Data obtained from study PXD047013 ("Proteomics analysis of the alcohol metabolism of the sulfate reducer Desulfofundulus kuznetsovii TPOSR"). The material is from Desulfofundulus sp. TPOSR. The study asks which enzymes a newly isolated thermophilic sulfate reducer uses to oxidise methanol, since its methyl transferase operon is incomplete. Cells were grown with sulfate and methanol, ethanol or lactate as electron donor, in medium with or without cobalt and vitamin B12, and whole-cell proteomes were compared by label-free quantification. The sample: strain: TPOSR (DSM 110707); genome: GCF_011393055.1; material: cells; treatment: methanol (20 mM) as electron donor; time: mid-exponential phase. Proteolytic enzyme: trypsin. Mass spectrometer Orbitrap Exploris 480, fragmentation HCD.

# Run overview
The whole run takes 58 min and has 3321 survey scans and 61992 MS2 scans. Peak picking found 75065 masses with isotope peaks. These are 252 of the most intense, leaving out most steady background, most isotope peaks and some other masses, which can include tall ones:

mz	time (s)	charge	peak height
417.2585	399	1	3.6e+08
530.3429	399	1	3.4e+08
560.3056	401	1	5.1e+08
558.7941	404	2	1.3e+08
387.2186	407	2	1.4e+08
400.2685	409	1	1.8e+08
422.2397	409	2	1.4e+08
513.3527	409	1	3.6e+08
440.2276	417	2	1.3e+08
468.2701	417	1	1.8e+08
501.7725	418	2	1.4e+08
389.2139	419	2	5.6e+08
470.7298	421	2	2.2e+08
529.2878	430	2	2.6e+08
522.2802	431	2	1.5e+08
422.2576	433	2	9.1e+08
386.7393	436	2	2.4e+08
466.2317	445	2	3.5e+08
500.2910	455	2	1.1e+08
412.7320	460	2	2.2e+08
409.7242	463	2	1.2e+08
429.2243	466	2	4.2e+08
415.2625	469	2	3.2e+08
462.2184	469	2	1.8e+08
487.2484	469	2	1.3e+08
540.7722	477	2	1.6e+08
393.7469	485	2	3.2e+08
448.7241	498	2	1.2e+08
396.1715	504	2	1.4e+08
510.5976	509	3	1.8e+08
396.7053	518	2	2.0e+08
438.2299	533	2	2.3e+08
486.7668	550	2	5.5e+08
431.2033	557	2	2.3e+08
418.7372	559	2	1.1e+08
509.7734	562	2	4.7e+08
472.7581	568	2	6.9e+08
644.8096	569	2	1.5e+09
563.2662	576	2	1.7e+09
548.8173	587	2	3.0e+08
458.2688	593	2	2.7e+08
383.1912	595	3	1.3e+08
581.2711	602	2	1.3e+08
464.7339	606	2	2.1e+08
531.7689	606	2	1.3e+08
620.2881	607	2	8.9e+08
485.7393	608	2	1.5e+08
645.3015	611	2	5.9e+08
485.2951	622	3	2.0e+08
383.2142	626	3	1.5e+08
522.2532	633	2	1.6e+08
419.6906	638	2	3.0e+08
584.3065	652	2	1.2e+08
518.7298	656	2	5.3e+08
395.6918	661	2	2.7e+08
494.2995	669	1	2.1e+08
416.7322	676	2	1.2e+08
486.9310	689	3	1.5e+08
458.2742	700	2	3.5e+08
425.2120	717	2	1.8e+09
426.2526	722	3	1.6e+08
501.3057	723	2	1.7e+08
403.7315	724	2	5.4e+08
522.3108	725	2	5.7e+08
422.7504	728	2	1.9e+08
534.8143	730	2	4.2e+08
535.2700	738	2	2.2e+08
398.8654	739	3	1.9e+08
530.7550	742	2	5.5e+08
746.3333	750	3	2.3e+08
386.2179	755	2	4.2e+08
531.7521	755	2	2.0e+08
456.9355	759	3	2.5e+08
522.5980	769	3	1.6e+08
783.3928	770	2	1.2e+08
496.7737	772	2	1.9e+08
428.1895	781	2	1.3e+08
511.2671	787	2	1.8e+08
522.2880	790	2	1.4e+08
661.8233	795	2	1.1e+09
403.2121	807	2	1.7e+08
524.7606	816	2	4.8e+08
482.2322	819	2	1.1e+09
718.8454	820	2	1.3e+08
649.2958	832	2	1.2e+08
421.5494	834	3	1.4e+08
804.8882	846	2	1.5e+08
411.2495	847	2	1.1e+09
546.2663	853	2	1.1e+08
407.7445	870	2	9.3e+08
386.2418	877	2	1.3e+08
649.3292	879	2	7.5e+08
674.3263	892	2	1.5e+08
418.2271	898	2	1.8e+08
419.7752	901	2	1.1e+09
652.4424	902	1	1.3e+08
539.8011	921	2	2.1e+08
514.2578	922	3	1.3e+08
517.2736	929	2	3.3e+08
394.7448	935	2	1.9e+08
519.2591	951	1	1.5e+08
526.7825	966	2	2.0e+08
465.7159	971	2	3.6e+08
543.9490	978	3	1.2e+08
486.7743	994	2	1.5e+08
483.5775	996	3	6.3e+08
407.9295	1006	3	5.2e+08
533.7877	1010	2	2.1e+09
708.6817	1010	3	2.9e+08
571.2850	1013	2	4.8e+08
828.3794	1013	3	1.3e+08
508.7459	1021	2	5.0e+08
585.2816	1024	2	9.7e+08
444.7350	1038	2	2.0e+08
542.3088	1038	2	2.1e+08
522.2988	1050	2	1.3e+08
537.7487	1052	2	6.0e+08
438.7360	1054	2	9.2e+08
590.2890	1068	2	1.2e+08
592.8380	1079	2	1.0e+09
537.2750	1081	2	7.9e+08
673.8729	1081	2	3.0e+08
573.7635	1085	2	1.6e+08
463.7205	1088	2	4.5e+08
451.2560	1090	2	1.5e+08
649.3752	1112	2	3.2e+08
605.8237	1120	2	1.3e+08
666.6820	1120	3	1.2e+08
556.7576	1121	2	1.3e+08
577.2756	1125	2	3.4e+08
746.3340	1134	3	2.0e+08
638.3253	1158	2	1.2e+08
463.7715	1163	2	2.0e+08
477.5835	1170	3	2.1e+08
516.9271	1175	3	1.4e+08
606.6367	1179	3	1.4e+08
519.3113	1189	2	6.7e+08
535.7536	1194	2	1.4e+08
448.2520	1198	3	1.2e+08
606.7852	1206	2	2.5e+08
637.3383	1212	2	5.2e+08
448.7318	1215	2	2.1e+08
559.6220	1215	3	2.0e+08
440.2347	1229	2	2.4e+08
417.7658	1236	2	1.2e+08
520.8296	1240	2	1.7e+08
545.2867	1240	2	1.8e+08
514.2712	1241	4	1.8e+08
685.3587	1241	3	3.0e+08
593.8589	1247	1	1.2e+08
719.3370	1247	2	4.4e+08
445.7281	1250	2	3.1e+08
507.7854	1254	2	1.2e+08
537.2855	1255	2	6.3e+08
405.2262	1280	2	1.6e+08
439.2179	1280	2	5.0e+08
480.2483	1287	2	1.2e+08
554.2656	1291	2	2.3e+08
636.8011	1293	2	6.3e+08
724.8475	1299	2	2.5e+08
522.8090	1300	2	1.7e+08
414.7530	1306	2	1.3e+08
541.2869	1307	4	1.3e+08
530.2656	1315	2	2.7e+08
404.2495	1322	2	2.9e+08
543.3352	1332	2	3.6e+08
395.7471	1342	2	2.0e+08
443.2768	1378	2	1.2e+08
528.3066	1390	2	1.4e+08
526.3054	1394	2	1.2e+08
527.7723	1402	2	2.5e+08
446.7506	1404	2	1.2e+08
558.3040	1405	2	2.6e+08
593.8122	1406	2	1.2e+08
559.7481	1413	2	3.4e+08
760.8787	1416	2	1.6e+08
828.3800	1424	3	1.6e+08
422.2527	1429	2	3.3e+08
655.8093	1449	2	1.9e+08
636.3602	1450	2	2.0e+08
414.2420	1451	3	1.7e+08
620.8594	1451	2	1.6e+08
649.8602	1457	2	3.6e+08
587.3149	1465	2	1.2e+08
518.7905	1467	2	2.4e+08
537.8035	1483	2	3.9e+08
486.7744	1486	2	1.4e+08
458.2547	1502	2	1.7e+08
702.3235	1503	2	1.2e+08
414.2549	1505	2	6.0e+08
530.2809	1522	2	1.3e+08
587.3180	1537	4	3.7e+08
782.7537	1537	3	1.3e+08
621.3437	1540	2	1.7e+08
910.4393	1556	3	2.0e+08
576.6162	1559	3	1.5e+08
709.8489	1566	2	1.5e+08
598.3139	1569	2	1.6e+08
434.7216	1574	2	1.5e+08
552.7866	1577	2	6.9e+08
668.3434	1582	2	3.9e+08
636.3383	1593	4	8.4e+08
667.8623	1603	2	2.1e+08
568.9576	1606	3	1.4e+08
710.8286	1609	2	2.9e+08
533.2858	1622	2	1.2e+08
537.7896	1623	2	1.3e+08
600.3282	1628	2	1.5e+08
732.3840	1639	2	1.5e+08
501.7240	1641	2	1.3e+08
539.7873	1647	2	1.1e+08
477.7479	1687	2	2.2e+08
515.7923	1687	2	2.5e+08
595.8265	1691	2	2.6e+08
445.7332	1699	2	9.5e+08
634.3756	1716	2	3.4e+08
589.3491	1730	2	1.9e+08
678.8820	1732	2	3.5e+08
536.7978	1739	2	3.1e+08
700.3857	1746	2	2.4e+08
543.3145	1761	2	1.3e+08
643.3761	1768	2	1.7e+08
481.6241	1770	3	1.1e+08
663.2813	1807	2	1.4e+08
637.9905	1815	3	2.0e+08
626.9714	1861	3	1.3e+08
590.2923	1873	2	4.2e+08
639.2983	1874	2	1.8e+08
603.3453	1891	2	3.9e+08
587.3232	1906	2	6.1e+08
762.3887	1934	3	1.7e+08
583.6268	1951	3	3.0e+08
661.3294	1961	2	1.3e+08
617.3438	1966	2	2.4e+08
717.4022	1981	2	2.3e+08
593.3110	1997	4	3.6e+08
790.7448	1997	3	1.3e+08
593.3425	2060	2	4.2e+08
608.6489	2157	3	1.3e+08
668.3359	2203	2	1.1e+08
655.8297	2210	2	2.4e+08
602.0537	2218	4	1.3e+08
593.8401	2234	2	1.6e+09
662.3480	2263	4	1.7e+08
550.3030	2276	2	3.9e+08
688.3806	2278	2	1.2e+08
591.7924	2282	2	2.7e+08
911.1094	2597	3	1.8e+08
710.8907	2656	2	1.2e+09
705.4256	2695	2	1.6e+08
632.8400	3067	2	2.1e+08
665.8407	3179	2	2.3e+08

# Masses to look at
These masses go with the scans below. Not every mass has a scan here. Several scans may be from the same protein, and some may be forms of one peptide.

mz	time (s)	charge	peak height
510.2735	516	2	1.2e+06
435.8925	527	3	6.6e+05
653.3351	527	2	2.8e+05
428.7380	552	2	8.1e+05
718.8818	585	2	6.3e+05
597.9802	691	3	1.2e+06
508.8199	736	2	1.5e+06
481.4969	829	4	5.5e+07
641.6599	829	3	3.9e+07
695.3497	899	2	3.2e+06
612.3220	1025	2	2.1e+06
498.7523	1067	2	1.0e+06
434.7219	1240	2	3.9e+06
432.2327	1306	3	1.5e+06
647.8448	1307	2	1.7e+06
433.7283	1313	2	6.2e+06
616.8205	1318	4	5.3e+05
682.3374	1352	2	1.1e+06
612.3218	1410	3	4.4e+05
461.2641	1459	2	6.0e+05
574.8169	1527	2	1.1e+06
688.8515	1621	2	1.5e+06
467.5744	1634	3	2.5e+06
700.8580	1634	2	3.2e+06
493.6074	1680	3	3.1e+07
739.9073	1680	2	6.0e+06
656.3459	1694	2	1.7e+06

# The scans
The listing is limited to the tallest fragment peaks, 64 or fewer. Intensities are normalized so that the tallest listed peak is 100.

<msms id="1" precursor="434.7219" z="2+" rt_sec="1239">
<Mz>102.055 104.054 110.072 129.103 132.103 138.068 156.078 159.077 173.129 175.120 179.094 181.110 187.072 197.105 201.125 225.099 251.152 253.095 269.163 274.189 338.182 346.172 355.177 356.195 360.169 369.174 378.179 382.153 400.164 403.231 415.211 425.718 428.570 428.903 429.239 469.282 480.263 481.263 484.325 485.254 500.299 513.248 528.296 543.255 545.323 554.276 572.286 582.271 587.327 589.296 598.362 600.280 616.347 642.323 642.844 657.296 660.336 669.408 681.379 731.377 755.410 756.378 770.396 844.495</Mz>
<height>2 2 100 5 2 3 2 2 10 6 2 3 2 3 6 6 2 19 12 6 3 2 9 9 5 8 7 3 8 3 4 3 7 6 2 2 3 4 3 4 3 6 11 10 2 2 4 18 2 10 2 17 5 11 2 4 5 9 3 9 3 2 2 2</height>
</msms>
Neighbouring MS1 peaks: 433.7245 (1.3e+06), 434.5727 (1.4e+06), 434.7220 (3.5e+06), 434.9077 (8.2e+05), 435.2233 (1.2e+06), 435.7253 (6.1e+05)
Annotated peaks: 110.072: imm H, 132.103: y(1), 173.129: IS-CO internal, 201.125: IS internal, 225.099: a(2), 251.152: y(2)-H2O, 253.095: b(2), 269.163: y(2), 338.182: y(3)-H2O, 356.195: y(3), 360.169: b(6)-H2O 2+, 369.174: b(6) 2+, 382.153: b(3)-H2O, 400.164: b(3), 425.718: precursor-H2O 2+, 469.282: y(4), 485.254: a(4), 513.248: b(4), 572.286: a(5), 582.271: b(5)-H2O, 600.280: b(5), 616.347: y(5), 731.377: y(6)
Candidates, best first:
#1 HDFISHL 0.99
From: histidine kinase (SAMN02745219_00273, A0A1M6B1D6, Desulfofundulus thermosubterraneus)

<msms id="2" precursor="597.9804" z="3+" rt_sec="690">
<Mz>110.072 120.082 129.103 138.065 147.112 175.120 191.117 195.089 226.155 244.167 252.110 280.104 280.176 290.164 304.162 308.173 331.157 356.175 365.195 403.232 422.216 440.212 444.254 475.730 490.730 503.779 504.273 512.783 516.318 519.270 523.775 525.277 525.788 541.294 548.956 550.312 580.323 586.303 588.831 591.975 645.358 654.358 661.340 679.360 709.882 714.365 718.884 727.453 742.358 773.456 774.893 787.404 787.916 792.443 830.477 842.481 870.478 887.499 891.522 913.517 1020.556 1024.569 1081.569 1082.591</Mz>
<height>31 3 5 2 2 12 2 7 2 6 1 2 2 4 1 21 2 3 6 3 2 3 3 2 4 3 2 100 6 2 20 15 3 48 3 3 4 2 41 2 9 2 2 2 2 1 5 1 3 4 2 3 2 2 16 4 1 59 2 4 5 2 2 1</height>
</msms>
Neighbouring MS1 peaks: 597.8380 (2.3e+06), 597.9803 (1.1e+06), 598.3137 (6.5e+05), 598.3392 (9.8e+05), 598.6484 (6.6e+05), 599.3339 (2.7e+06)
Annotated peaks: 110.072: imm H, 120.082: imm F, 129.103: y(1)-H2O, 147.112: y(1), 191.117: a(2), 226.155: y(2)-H2O, 244.167: y(2), 356.175: b(3), 440.212: b(8) 2+, 475.730: b(9) 2+, 525.277: y(15) 3+, 525.788: y(10) 2+, 548.956: y(16) 3+, 591.975: precursor-H2O 3+, 645.358: y(13)-H2O 2+, 654.358: y(13) 2+, 709.882: y(14)-H2O 2+, 714.365: a(7), 718.884: y(14) 2+, 727.453: y(7), 742.358: b(7), 774.893: b(15) 2+, 787.404: y(15) 2+, 842.481: y(8), 913.517: y(9)
Candidates, best first:
#1 FAHESGIHADGALKNPK 0.98
From: Homocitrate synthase NifV (SAMN02745219_02409, A0A1M6IT90, Desulfofundulus thermosubterraneus)

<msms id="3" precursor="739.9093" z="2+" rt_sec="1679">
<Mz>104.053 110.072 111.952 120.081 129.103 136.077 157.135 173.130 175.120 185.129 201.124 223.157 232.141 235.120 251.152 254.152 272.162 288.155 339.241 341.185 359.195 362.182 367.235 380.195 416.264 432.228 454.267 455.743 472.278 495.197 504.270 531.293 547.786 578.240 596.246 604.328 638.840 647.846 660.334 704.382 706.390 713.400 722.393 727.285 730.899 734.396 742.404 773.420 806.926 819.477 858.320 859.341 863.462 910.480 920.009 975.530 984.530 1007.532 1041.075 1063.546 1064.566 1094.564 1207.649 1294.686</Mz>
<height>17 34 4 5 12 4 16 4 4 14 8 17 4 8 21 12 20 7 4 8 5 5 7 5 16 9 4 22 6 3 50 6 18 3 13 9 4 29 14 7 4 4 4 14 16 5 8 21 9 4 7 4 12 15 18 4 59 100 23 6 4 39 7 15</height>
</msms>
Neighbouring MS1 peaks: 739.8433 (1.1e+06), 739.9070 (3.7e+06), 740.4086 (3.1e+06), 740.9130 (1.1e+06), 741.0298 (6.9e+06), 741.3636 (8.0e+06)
Annotated peaks: 110.072: imm H, 157.135: a(2), 173.130: LS-CO internal, 175.120: y(1), 185.129: b(2), 201.124: LS internal, 223.157: HL-CO internal, 232.141: y(2), 235.120: PH internal, 251.152: HL internal, 254.152: b(3)-H2O, 272.162: b(3), 288.155: SLS internal, 362.182: HLE-H2O internal, 367.235: b(4)-H2O, 380.195: HLE internal, 416.264: y(4), 454.267: b(5)-H2O, 455.743: y(8) 2+, 472.278: b(5), 504.270: y(9) 2+, 531.293: y(5), 547.786: y(10) 2+, 604.328: y(11) 2+, 638.840: y(12)-H2O 2+, 647.846: y(12) 2+, 660.334: y(6), 704.382: y(13) 2+, 706.390: b(7), 730.899: precursor-H2O 2+, 773.420: y(7), 819.477: b(8), 910.480: y(8), 1007.532: y(9), 1063.546: b(10), 1094.564: y(10), 1207.649: y(11), 1294.686: y(12)
Candidates, best first:
#1 ALSLSPHLEDLAGR 0.99
From: Multimeric flavodoxin WrbA (SAMN02745219_00671, A0A1M6CGB7, Desulfofundulus thermosubterraneus)

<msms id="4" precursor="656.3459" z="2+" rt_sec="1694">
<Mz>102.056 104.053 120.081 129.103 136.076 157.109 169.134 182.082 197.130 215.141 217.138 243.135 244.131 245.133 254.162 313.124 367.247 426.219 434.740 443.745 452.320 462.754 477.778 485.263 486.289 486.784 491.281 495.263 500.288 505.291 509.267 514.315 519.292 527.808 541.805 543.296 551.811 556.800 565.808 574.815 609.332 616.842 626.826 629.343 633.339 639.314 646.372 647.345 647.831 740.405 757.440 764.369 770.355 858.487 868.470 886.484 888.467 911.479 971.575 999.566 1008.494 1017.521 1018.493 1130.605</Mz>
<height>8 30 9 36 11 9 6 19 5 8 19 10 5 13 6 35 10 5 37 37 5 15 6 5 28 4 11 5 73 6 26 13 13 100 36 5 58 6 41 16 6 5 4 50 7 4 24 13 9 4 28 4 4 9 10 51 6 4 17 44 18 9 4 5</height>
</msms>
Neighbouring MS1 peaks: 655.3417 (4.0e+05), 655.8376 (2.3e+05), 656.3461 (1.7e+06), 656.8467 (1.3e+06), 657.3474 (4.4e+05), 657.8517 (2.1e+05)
Annotated peaks: 102.056: imm E, 104.053: imm M, 120.081: imm F, 136.076: imm Y, 182.082: y(1), 215.141: EL-CO internal, 217.138: LM-CO internal, 243.135: EL internal, 244.131: DK internal, 245.133: LM internal, 254.162: b(2), 313.124: y(2), 367.247: b(3), 434.740: b(7)-H2O 2+, 443.745: b(7) 2+, 491.281: b(8)-H2O 2+, 500.288: b(8) 2+, 514.315: b(4), 556.800: b(9)-H2O 2+, 565.808: b(9) 2+, 629.343: b(5), 647.345: precursor-H2O 2+, 647.831: precursor-NH3 2+, 757.440: b(6), 858.487: a(7), 868.470: b(7)-H2O, 886.484: b(7), 971.575: a(8), 999.566: b(8), 1130.605: b(9)
Candidates, best first:
#1 RPLFDKELMY 0.99
From: Homocitrate synthase NifV (SAMN02745219_02409, A0A1M6IT90, Desulfofundulus thermosubterraneus)

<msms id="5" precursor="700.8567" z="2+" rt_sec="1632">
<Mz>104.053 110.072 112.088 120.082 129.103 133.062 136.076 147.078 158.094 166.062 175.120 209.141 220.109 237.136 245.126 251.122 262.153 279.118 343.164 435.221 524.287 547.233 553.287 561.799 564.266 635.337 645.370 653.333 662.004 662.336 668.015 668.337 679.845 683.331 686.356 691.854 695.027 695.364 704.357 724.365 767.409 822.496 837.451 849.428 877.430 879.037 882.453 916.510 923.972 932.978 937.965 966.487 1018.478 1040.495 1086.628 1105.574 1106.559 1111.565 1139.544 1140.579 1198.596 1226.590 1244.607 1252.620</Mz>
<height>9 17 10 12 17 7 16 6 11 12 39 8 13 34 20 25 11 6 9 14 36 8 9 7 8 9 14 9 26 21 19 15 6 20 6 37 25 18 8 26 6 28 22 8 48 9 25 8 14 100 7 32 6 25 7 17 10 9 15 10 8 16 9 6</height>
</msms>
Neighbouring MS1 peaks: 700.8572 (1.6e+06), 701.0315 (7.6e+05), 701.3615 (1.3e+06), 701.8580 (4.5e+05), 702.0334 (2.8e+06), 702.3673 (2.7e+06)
Annotated peaks: 104.053: imm M, 112.088: imm R-NH3, 120.082: imm F, 136.076: imm Y, 158.094: y(1)-NH3, 175.120: y(1), 245.126: y(2)-NH3, 251.122: a(2), 262.153: y(2), 279.118: b(2), 435.221: b(3), 524.287: y(4), 547.233: b(4)-NH3, 553.287: y(9)-NH3 2+, 561.799: y(9) 2+, 564.266: b(4), 635.337: y(10) 2+, 653.333: y(5), 691.854: precursor-H2O 2+, 724.365: y(6), 837.451: y(7), 877.430: b(7), 966.487: y(8), 1040.495: b(8), 1105.574: y(9)-NH3, 1111.565: a(9), 1139.544: b(9), 1198.596: a(10), 1226.590: b(10), 1252.620: y(10)-NH3
Candidates, best first:
#1 MFREIAEYVSR 0.99
From: Homocitrate synthase NifV (SAMN02745219_02409, A0A1M6IT90, Desulfofundulus thermosubterraneus)

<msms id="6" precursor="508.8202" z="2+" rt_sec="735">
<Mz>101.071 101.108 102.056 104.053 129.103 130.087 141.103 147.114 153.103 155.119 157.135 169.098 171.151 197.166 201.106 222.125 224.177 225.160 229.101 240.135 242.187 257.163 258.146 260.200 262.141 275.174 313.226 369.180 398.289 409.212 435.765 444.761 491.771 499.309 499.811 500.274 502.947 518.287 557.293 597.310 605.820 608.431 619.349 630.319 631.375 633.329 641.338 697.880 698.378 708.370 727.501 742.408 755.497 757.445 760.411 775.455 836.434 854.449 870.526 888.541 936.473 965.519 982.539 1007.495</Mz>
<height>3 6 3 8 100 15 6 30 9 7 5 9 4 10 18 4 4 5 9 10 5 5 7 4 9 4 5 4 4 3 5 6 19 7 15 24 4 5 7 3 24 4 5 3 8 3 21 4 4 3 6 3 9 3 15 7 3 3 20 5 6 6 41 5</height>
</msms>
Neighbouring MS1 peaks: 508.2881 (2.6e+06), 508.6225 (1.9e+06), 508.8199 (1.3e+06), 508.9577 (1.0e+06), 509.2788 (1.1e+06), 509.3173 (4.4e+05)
Annotated peaks: 101.108: imm K, 129.103: y(1)-H2O, 130.087: y(1)-NH3, 147.114: y(1), 224.177: b(2)-H2O, 225.160: b(2)-NH3, 242.187: b(2), 262.141: y(2), 398.289: b(3), 409.212: y(3), 435.765: b(7) 2+, 499.811: precursor-H2O 2+, 608.431: b(5), 619.349: y(5), 727.501: a(6), 755.497: b(6), 757.445: y(6)-H2O, 775.455: y(6), 870.526: b(7)
Candidates, best first:
#1 LKRPLFDK 0.98
From: Homocitrate synthase NifV (SAMN02745219_02409, A0A1M6IT90, Desulfofundulus thermosubterraneus)

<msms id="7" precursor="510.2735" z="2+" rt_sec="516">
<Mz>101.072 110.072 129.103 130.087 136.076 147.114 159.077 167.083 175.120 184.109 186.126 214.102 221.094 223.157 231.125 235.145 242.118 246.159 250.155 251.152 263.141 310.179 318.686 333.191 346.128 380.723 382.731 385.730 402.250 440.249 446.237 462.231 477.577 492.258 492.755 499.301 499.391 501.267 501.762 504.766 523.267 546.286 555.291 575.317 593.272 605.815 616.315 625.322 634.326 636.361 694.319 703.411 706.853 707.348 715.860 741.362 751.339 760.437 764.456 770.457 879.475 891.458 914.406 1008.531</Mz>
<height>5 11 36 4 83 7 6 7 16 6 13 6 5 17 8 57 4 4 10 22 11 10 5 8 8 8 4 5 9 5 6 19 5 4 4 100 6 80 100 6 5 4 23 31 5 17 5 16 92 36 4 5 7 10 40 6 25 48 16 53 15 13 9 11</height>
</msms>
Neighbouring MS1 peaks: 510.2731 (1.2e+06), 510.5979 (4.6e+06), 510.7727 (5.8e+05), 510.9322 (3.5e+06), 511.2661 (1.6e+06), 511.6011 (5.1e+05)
Annotated peaks: 101.072: a(1), 175.120: y(1), 246.159: y(2), 333.191: y(3), 380.723: y(7) 2+, 446.237: y(8) 2+, 462.231: y(4), 501.267: precursor-H2O 2+, 501.762: precursor-NH3 2+, 575.317: y(5), 703.411: y(6), 760.437: y(7), 891.458: y(8)
Candidates, best first:
#1 QMGKLESAR 0.99
From: histidine kinase (SAMN02745219_00273, A0A1M6B1D6, Desulfofundulus thermosubterraneus)

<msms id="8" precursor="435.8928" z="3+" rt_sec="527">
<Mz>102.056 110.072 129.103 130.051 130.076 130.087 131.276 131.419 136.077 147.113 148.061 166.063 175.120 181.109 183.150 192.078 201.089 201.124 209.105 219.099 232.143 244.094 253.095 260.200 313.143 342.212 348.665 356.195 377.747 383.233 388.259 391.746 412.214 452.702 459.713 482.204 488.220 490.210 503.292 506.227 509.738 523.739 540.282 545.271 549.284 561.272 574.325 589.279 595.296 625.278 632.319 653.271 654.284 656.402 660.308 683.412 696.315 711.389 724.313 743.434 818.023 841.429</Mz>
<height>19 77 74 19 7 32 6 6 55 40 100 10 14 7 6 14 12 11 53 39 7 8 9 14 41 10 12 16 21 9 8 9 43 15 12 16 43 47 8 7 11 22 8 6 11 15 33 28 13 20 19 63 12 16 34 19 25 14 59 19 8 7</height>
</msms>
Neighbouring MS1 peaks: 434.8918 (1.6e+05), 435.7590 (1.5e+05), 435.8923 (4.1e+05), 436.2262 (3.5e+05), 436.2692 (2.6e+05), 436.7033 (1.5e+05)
Annotated peaks: 102.056: imm E, 110.072: imm H, 129.103: y(1)-H2O, 130.087: y(1)-NH3, 147.113: y(1), 181.109: a(2), 209.105: b(2), 244.094: ADG internal, 260.200: y(2), 356.195: y(7) 2+, 388.259: y(4), 412.214: y(12) 3+, 459.713: b(9) 2+, 482.204: b(5), 488.220: b(10) 2+, 503.292: y(5), 523.739: b(11) 2+, 540.282: y(11)-H2O 2+, 549.284: y(11) 2+, 574.325: y(6), 595.296: b(6), 711.389: y(7)
Candidates, best first:
#1 AHESGIHADGALK 0.99
From: Homocitrate synthase NifV (SAMN02745219_02409, A0A1M6IT90, Desulfofundulus thermosubterraneus)

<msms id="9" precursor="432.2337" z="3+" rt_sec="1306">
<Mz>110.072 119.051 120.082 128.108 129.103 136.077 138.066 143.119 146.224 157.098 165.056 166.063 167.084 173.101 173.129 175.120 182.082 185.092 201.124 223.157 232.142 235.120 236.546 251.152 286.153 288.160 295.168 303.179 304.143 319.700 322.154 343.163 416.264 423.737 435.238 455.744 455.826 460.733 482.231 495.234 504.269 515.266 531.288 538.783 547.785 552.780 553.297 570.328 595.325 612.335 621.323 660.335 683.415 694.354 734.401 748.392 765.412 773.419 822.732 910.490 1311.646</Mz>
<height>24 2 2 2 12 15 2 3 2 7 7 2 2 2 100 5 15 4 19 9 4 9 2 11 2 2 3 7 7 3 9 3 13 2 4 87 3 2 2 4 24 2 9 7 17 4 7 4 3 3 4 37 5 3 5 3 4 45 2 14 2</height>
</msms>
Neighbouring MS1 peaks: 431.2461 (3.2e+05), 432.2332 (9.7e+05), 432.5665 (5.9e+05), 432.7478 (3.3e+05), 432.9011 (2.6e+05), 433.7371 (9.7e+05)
Against scan 3, this peptide measures about 184.12 Da lighter. The peaks in common include scan 3's y(2), y(4), y(5), y(6), y(7), y(8) 2+, y(9) 2+ and y(10) 2+. Moved by the same mass: scan 3's b(5) to 288.160 (b(3) here).
Annotated peaks: 110.072: imm H, 157.098: SP-CO internal, 167.084: SP-H2O internal, 173.129: a(2), 175.120: y(1), 185.092: SP internal, 201.124: b(2), 223.157: HL-CO internal, 232.142: y(2), 235.120: PH internal, 251.152: HL internal, 286.153: y(3)-NH3, 288.160: b(3), 303.179: y(3), 322.154: y(6)-NH3 2+, 416.264: y(4), 435.238: LSPH internal, 455.744: y(8) 2+, 504.269: y(9) 2+, 531.288: y(5), 538.783: y(10)-H2O 2+, 547.785: y(10) 2+, 595.325: y(11)-H2O 2+, 660.335: y(6), 773.419: y(7)
Candidates, best first:
#1 SLSPHLEDLAGR 0.99
From: Multimeric flavodoxin WrbA (SAMN02745219_00671, A0A1M6CGB7, Desulfofundulus thermosubterraneus)

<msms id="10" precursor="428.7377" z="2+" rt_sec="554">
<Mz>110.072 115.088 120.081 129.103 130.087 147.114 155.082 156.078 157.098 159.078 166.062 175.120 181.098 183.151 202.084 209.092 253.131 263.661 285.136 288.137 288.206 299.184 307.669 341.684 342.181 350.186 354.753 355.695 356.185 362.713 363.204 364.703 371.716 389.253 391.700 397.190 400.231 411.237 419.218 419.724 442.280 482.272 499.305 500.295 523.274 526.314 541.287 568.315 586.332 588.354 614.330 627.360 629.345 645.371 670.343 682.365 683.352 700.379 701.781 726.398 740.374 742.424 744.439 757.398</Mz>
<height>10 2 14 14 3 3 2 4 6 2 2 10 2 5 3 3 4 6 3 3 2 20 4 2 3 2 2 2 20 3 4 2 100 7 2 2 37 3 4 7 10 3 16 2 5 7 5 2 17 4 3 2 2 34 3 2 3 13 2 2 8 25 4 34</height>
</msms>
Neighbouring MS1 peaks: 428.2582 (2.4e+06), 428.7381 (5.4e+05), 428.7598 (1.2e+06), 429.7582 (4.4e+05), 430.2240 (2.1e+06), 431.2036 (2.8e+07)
Annotated peaks: 129.103: a(2), 157.098: b(2), 175.120: y(1), 253.131: b(3)-H2O, 288.206: y(2), 341.684: y(7)-H2O 2+, 342.181: y(7)-NH3 2+, 397.190: b(5)-H2O, 442.280: y(4), 482.272: y(5)-NH3, 499.305: y(5), 586.332: y(6), 682.365: b(8), 683.352: y(7)-NH3, 700.379: y(7), 740.374: y(8)-NH3, 757.398: y(8)
Candidates, best first:
#1 VGNSGPGIR 0.99
From: histidine kinase (SAMN02745219_00273, A0A1M6B1D6, Desulfofundulus thermosubterraneus)

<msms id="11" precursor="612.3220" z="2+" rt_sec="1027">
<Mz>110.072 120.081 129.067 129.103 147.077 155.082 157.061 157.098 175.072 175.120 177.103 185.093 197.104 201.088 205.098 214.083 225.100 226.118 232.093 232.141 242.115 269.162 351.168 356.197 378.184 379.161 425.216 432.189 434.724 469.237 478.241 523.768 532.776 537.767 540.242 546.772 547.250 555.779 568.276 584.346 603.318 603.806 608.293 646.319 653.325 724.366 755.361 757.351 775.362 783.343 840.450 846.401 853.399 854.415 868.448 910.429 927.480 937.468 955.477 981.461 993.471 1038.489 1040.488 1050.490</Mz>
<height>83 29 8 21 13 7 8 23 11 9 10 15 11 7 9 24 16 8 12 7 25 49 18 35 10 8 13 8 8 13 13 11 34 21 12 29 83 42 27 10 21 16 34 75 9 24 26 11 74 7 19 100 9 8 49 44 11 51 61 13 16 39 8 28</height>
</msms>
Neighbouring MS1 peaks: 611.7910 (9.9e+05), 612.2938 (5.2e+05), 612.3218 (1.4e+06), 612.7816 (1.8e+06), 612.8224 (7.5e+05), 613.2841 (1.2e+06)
Against scan 1, the neutral mass is about 355.20 Da heavier. Shared peaks include scan 1's y(2). Moved by the same mass, divided by the ion's charge: scan 1's b(2) to 608.293 (b(5) here), b(3) to 755.361 (b(6) here), b(4) to 868.448 (b(7) here), b(5) to 955.477 (b(8) here), b(6) 2+ to 546.772 (b(9) 2+ here).
Annotated peaks: 110.072: imm H, 120.081: imm F, 269.162: y(2), 356.197: b(3), 378.184: b(6) 2+, 434.724: b(7) 2+, 469.237: b(8)-H2O 2+, 478.241: b(8) 2+, 537.767: b(9)-H2O 2+, 546.772: b(9) 2+, 568.276: y(9)-NH3 2+, 603.318: precursor-H2O 2+, 603.806: precursor-NH3 2+, 608.293: b(5), 755.361: b(6), 840.450: a(7), 868.448: b(7), 927.480: a(8), 937.468: b(8)-H2O, 955.477: b(8)
Candidates, best first:
#1 AQRHDFISHL 0.98
From: histidine kinase (SAMN02745219_00273, A0A1M6B1D6, Desulfofundulus thermosubterraneus)

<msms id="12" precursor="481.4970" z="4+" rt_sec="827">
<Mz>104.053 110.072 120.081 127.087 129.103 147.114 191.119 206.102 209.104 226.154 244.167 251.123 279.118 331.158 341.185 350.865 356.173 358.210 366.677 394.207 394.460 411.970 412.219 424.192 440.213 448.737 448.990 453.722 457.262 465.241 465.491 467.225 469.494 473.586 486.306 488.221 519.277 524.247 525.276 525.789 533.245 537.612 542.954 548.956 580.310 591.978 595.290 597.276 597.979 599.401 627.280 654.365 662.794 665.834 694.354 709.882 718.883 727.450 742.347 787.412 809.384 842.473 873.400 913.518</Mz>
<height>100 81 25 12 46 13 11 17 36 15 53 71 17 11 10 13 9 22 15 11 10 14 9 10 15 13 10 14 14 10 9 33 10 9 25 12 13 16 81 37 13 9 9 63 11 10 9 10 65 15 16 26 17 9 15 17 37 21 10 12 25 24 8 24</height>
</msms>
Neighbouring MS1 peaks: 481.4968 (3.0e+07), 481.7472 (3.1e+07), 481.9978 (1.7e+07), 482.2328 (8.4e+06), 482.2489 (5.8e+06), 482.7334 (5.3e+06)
Against scan 2, this peptide measures about 131.04 Da heavier. The peaks in common include that scan's y(8), y(9), y(10) 2+, y(13) 2+, y(14) 2+, y(15) 2+, y(15) 3+ and y(16) 3+. Moved by the same mass: that scan's b(7) to 873.400 (b(8) here).
Annotated peaks: 104.053: imm M, 110.072: imm H, 120.081: imm F, 129.103: y(1)-H2O, 147.114: y(1), 209.104: AH internal, 226.154: y(2)-H2O, 244.167: y(2), 251.123: a(2), 279.118: b(2), 341.185: y(3)-NH3, 350.865: y(10) 3+, 356.173: FAH internal, 358.210: y(3), 394.207: y(15) 4+, 394.460: y(15) 4+ M+1, 411.970: y(16) 4+, 412.219: y(16) 4+ M+1, 448.737: y(17) 4+, 448.990: y(17) 4+ M+1, 457.262: y(9) 2+, 486.306: y(4), 525.276: y(15) 3+, 525.789: y(10) 2+, 548.956: y(16) 3+, 597.979: y(17) 3+, 627.280: b(12) 2+, 654.365: y(13) 2+, 662.794: b(13) 2+, 709.882: y(14)-H2O 2+, 718.883: y(14) 2+, 727.450: y(7), 787.412: y(15) 2+, 842.473: y(8), 873.400: b(8), 913.518: y(9)
Candidates, best first:
#1 MFAHESGIHADGALKNPK 0.99
From: Homocitrate synthase NifV (SAMN02745219_02409, A0A1M6IT90, Desulfofundulus thermosubterraneus)

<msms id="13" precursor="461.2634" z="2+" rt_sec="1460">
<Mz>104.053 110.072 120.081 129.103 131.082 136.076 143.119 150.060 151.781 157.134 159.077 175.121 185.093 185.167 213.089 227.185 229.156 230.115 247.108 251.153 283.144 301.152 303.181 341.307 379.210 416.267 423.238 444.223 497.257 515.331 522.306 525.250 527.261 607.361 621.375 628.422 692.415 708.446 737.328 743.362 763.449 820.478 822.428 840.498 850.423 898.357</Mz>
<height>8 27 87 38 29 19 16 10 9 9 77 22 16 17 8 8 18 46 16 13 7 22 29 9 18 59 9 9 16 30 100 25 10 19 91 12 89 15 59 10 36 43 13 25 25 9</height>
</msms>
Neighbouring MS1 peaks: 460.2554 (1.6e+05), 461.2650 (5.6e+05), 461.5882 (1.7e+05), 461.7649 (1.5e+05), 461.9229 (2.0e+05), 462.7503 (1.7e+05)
Annotated peaks: 120.081: imm F, 131.082: a(2), 159.077: b(2), 175.121: y(1), 230.115: b(3), 283.144: b(4)-H2O, 301.152: b(4), 522.306: y(4), 621.375: y(5), 692.415: y(6), 763.449: y(7), 820.478: y(8)
Candidates, best first:
#1 TGAAVSFLR 0.99
From: Multimeric flavodoxin WrbA (SAMN02745219_00671, A0A1M6CGB7, Desulfofundulus thermosubterraneus)

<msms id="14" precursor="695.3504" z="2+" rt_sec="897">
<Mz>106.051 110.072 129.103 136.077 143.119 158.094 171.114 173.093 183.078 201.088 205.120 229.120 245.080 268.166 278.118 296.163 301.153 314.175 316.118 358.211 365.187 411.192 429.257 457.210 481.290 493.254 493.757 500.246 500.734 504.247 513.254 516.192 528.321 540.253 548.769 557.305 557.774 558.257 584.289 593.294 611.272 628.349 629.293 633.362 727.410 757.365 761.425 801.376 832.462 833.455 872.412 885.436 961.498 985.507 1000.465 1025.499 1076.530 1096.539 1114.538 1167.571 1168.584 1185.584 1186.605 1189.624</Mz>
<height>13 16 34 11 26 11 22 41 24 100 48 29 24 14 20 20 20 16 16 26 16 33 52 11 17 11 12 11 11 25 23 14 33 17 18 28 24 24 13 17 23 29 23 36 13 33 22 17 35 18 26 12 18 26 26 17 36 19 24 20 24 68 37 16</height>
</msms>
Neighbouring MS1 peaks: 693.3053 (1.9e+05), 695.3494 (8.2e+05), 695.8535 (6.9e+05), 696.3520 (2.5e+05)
Annotated peaks: 106.051: y(1), 143.119: AV-CO internal, 171.114: AV internal, 173.093: a(2), 183.078: b(2)-H2O, 201.088: b(2), 205.120: y(2), 229.120: LD internal, 245.080: DE internal, 296.163: b(3)-H2O, 301.153: TGAA internal, 314.175: b(3), 316.118: DEA internal, 358.211: QKT internal, 411.192: b(4)-H2O, 513.254: b(10)-H2O 2+, 548.769: b(11)-H2O 2+, 557.774: b(11) 2+, 584.289: b(12)-H2O 2+, 593.294: b(12) 2+, 611.272: b(6)-H2O, 633.362: y(7), 761.425: y(8), 832.462: y(9), 885.436: b(8), 961.498: y(10), 1025.499: b(10)-H2O, 1076.530: y(11), 1096.539: b(11)-H2O, 1114.538: b(11), 1167.571: b(12)-H2O, 1168.584: b(12)-H2O M+1, 1185.584: b(12), 1189.624: y(12)
Candidates, best first:
#1 EALDEAQKTGAAVS 0.99
From: Multimeric flavodoxin WrbA (SAMN02745219_00671, A0A1M6CGB7, Desulfofundulus thermosubterraneus)

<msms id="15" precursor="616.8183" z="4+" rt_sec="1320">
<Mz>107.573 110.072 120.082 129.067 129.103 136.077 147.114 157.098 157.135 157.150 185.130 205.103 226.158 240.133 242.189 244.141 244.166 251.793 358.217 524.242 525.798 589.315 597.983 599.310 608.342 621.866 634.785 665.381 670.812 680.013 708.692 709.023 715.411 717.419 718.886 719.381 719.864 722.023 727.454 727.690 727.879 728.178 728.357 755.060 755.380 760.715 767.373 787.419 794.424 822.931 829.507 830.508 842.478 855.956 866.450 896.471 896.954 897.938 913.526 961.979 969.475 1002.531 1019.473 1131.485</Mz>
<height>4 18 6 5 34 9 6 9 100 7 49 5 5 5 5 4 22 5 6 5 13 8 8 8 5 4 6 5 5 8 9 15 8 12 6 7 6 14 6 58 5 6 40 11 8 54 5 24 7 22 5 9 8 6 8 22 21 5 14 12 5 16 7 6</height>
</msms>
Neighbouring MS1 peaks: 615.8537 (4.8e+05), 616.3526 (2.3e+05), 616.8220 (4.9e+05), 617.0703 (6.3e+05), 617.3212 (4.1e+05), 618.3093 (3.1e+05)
Relative to scan 12, the neutral mass is about 541.29 Da heavier. Shared peaks include that scan's y(3), y(7), y(8), y(9), y(10) 2+, y(14) 2+, y(15) 2+ and y(17) 3+. Shifted by that mass, divided by the ion's charge: scan 12's b(12) 2+ to 897.938 (b(18) 2+ here).
Annotated peaks: 110.072: imm H, 120.082: imm F, 129.067: GA internal, 129.103: y(1)-H2O, 147.114: y(1), 157.098: VG internal, 157.135: a(2), 185.130: b(2), 226.158: y(2)-H2O, 242.189: LK internal, 244.166: y(2), 358.217: y(3), 525.798: y(10) 2+, 597.983: y(17) 3+, 708.692: y(20) 3+, 709.023: y(20) 3+ M+1, 718.886: y(14) 2+, 719.381: y(14) 2+ M+1, 727.454: y(7), 727.690: y(21) 3+, 760.715: y(22) 3+, 767.373: b(15)-H2O 2+, 787.419: y(15) 2+, 822.931: y(16) 2+, 842.478: y(8), 896.471: y(17) 2+, 897.938: b(18) 2+, 913.526: y(9), 961.979: y(18) 2+
Candidates, best first:
#1 AIVGSNMFAHESGIHADGALKNPK 0.99
From: Homocitrate synthase NifV (SAMN02745219_02409, A0A1M6IT90, Desulfofundulus thermosubterraneus)

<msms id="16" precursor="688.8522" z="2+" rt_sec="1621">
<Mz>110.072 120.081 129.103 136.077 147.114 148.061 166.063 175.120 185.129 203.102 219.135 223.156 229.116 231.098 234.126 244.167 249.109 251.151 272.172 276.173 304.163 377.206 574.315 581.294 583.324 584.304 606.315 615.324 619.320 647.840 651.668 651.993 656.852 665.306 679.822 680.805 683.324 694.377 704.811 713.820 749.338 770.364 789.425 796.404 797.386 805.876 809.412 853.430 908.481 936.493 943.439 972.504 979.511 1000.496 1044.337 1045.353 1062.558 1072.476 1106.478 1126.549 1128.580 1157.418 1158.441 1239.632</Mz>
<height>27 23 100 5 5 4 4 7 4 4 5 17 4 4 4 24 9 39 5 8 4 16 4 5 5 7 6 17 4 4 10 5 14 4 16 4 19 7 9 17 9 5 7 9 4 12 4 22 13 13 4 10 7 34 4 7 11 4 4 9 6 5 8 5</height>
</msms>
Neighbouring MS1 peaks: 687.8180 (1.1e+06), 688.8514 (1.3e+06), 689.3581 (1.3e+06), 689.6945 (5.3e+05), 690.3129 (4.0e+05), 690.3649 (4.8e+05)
Annotated peaks: 110.072: imm H, 120.081: imm F, 148.061: y(1), 223.156: a(2), 231.098: y(2)-H2O, 249.109: y(2), 251.151: b(2), 276.173: FK internal, 377.206: y(3), 581.294: y(5), 606.315: b(11)-H2O 2+, 615.324: b(11) 2+, 619.320: b(6)-CH4SO, 656.852: precursor-CH4SO 2+, 665.306: b(6)-H2O, 683.324: b(6), 694.377: y(6), 789.425: b(8)-CH4SO, 796.404: b(7), 809.412: y(7), 853.430: b(8), 936.493: b(9)-CH4SO, 972.504: a(9), 979.511: y(9), 1000.496: b(9), 1062.558: y(10)-CH4SO, 1126.549: y(10), 1128.580: b(10), 1239.632: y(11)
Candidates, best first:
#1 HLM(+15.99)GIDLGFKTE 0.99
From: Homocitrate synthase NifV (SAMN02745219_02409, A0A1M6IT90, Desulfofundulus thermosubterraneus)

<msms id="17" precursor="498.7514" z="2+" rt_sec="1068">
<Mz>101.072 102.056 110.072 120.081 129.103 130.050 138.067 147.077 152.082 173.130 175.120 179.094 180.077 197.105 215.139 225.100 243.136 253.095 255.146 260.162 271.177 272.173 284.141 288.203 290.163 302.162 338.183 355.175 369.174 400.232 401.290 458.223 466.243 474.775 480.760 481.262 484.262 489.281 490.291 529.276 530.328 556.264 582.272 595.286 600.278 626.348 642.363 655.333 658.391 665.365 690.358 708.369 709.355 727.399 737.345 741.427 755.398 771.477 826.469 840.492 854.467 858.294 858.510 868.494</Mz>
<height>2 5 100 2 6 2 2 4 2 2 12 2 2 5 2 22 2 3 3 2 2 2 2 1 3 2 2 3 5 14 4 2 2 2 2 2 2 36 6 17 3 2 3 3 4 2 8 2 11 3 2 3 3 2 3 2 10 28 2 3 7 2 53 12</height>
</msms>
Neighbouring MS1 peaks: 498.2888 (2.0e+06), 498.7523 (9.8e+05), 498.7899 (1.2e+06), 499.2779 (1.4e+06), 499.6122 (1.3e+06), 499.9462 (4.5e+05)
Annotated peaks: 101.072: imm Q, 110.072: imm H, 120.081: imm F, 130.050: y(1)-NH3, 147.077: y(1), 225.100: a(2), 243.136: y(2)-NH3, 253.095: b(2), 260.162: y(2), 338.183: ISH internal, 369.174: b(6) 2+, 466.243: y(4)-H2O, 582.272: b(5)-H2O, 600.278: b(5), 737.345: b(6)
Candidates, best first:
#1 HDFISHLQ 0.30
From: histidine kinase (SAMN02745219_00273, A0A1M6B1D6, Desulfofundulus thermosubterraneus), if the peptide is right

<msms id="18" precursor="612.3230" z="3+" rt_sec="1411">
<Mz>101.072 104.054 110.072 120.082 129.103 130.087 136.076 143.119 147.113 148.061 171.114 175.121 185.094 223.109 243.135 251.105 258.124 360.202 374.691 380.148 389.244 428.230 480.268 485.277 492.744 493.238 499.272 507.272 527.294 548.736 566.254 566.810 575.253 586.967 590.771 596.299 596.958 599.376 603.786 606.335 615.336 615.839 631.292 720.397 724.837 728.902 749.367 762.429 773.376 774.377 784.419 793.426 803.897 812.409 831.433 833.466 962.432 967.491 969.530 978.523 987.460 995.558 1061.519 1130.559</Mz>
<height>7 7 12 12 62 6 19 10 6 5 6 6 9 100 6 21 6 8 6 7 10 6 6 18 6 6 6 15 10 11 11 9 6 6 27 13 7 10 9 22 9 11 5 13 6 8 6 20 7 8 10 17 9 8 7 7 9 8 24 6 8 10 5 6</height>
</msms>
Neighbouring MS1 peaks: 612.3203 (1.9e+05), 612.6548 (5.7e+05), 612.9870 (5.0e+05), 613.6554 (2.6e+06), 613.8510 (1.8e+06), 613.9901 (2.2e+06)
Annotated peaks: 101.072: imm Q, 120.082: imm F, 175.121: y(1), 185.094: b(2)-H2O, 360.202: y(3), 492.744: b(9)-H2O 2+, 493.238: b(9)-NH3 2+, 507.272: y(4), 596.299: y(11) 2+, 606.335: y(5), 762.429: y(7), 773.376: b(7), 833.466: y(8), 1130.559: b(11)
Candidates, best first:
#1 TTLRDGEQTAGVVFANR 0.99
From: Homocitrate synthase NifV (SAMN02745219_02409, A0A1M6IT90, Desulfofundulus thermosubterraneus)

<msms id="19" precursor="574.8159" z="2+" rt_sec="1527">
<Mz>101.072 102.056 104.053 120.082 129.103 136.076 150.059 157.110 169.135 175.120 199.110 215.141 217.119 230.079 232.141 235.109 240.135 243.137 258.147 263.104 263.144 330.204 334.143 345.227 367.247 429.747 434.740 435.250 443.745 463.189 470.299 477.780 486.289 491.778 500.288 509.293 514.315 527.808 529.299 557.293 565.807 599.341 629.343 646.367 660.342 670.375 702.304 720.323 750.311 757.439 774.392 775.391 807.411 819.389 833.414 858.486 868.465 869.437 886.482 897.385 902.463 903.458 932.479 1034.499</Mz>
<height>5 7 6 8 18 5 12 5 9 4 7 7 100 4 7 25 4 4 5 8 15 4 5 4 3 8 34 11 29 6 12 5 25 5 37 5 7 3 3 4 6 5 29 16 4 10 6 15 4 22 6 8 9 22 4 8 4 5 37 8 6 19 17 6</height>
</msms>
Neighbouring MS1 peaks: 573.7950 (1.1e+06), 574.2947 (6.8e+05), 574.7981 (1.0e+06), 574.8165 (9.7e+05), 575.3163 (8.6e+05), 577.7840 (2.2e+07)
Relative to scan 4, this peptide measures about 163.06 Da lighter. Shared peaks include scan 4's b(3), b(4), b(5), b(6), b(7), b(7) 2+ and b(8) 2+. Moved by the same mass: that scan's y(2) to 150.059 (y(1) here).
Annotated peaks: 102.056: imm E, 104.053: imm M, 120.082: imm F, 150.059: y(1), 263.144: y(2), 367.247: b(3), 434.740: b(7)-H2O 2+, 443.745: b(7) 2+, 491.778: b(8)-NH3 2+, 500.288: b(8) 2+, 514.315: b(4), 565.807: precursor-H2O 2+, 629.343: b(5), 757.439: b(6), 858.486: a(7), 868.465: b(7)-H2O, 886.482: b(7)
Candidates, best first:
#1 RPLFDKELM 0.99
From: Homocitrate synthase NifV (SAMN02745219_02409, A0A1M6IT90, Desulfofundulus thermosubterraneus)

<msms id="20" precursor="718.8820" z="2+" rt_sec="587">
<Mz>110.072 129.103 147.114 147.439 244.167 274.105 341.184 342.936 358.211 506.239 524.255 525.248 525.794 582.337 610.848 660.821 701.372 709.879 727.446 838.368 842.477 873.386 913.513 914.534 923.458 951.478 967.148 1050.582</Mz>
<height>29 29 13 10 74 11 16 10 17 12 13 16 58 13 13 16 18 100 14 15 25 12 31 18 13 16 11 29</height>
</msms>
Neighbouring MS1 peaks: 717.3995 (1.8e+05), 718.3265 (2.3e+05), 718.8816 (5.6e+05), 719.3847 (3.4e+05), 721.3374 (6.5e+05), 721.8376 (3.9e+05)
Compared with scan 2, this peptide measures about 355.17 Da lighter. Recurring here: scan 2's y(1), y(2), y(7), y(8), y(9) and y(10) 2+.
Annotated peaks: 110.072: imm H, 129.103: y(1)-H2O, 147.114: y(1), 244.167: y(2), 274.105: b(3), 341.184: y(3)-NH3, 358.211: y(3), 506.239: b(5)-H2O, 524.255: b(5), 525.794: y(10) 2+, 582.337: y(11) 2+, 610.848: y(12) 2+, 709.879: precursor-H2O 2+, 727.446: y(7), 838.368: b(9), 842.477: y(8), 913.513: y(9), 923.458: a(10), 951.478: b(10), 1050.582: y(10)
Candidates, best first:
#1 ESGIHADGALKNPK 0.99
From: Homocitrate synthase NifV (SAMN02745219_02409, A0A1M6IT90, Desulfofundulus thermosubterraneus)

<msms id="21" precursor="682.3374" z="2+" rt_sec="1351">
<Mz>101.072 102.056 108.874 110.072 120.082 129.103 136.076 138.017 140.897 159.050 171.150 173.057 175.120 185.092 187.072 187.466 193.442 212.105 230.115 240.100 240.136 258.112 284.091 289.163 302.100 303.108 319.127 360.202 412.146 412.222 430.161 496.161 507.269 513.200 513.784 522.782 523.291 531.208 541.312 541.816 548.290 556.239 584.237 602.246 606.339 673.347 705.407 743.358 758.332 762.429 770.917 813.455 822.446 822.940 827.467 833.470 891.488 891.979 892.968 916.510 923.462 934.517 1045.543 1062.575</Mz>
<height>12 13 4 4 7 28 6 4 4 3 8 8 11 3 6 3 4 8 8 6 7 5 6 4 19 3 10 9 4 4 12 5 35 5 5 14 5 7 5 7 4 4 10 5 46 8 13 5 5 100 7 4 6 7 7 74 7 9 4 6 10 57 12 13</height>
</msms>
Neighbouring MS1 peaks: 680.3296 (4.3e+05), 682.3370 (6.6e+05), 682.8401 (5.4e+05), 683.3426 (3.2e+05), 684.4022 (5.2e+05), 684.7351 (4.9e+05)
Compared with scan 18, the neutral mass is about 471.29 Da lighter. Recurring here: scan 18's y(1), y(3), y(4), y(5), y(7) and y(8).
Annotated peaks: 101.072: imm Q, 102.056: imm E, 120.082: imm F, 173.057: b(2), 175.120: y(1), 187.072: GE internal, 212.105: QT-H2O internal, 230.115: QT internal, 240.100: EQ-H2O internal, 258.112: EQ internal, 284.091: b(3)-H2O, 289.163: y(2), 302.100: b(3), 360.202: y(3), 412.146: b(4)-H2O, 430.161: b(4), 507.269: y(4), 513.200: b(5)-H2O, 522.782: y(10)-H2O 2+, 531.208: b(5), 584.237: b(6)-H2O, 602.246: b(6), 606.339: y(5), 705.407: y(6), 758.332: b(8), 762.429: y(7), 833.470: y(8), 916.510: y(9)-H2O, 934.517: y(9), 1045.543: y(10)-NH3, 1062.575: y(10)
Candidates, best first:
#1 DGEQTAGVVFANR 0.99
From: Homocitrate synthase NifV (SAMN02745219_02409, A0A1M6IT90, Desulfofundulus thermosubterraneus)

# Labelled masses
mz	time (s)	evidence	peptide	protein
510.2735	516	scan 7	QMGKLESAR	histidine kinase (A0A1M6B1D6)
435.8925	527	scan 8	AHESGIHADGALK	Homocitrate synthase NifV (A0A1M6IT90)
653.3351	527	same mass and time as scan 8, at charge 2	AHESGIHADGALK	Homocitrate synthase NifV (A0A1M6IT90)
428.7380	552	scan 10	VGNSGPGIR	histidine kinase (A0A1M6B1D6)
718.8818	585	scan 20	ESGIHADGALKNPK	Homocitrate synthase NifV (A0A1M6IT90)
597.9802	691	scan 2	FAHESGIHADGALKNPK	Homocitrate synthase NifV (A0A1M6IT90)
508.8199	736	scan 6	LKRPLFDK	Homocitrate synthase NifV (A0A1M6IT90)
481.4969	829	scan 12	MFAHESGIHADGALKNPK	Homocitrate synthase NifV (A0A1M6IT90)
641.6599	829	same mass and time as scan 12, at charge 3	MFAHESGIHADGALKNPK	Homocitrate synthase NifV (A0A1M6IT90)
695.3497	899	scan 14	EALDEAQKTGAAVS	Multimeric flavodoxin WrbA (A0A1M6CGB7)
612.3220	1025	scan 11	AQRHDFISHL	histidine kinase (A0A1M6B1D6)
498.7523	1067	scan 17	HDFISHLQ (only a guess)	histidine kinase (A0A1M6B1D6), if the peptide is right
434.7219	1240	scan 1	HDFISHL	histidine kinase (A0A1M6B1D6)
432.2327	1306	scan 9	SLSPHLEDLAGR	Multimeric flavodoxin WrbA (A0A1M6CGB7)
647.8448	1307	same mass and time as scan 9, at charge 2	SLSPHLEDLAGR	Multimeric flavodoxin WrbA (A0A1M6CGB7)
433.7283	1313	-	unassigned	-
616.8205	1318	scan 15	AIVGSNMFAHESGIHADGALKNPK	Homocitrate synthase NifV (A0A1M6IT90)
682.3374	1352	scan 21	DGEQTAGVVFANR	Homocitrate synthase NifV (A0A1M6IT90)
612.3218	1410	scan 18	TTLRDGEQTAGVVFANR	Homocitrate synthase NifV (A0A1M6IT90)
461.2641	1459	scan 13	TGAAVSFLR	Multimeric flavodoxin WrbA (A0A1M6CGB7)
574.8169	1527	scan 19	RPLFDKELM	Homocitrate synthase NifV (A0A1M6IT90)
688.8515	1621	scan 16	HLM(+15.99)GIDLGFKTE	Homocitrate synthase NifV (A0A1M6IT90)
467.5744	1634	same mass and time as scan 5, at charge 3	MFREIAEYVSR	Homocitrate synthase NifV (A0A1M6IT90)
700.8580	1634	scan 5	MFREIAEYVSR	Homocitrate synthase NifV (A0A1M6IT90)
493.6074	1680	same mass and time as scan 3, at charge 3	ALSLSPHLEDLAGR	Multimeric flavodoxin WrbA (A0A1M6CGB7)
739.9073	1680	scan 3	ALSLSPHLEDLAGR	Multimeric flavodoxin WrbA (A0A1M6CGB7)
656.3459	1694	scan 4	RPLFDKELMY	Homocitrate synthase NifV (A0A1M6IT90)

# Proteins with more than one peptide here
- Scans 1, 7, 10 and 11: 4 peptides of histidine kinase (SAMN02745219_00273, A0A1M6B1D6, Desulfofundulus thermosubterraneus). These scans cover residues 91-100, 108-116 and 216-224 of its 281 residues. Scan 17 may belong here too.
- Scans 2, 4, 5, 6, 8, 12, 15, 16, 18, 19, 20 and 21: 12 peptides of Homocitrate synthase NifV (SAMN02745219_02409, A0A1M6IT90, Desulfofundulus thermosubterraneus). These scans cover residues 23-39, 255-277, 288-311 and 368-379 of its 388 residues.
- Scans 3, 9, 13 and 14: 4 peptides of Multimeric flavodoxin WrbA (SAMN02745219_00671, A0A1M6CGB7, Desulfofundulus thermosubterraneus). These scans cover residues 23-39 and 102-115 of its 282 residues.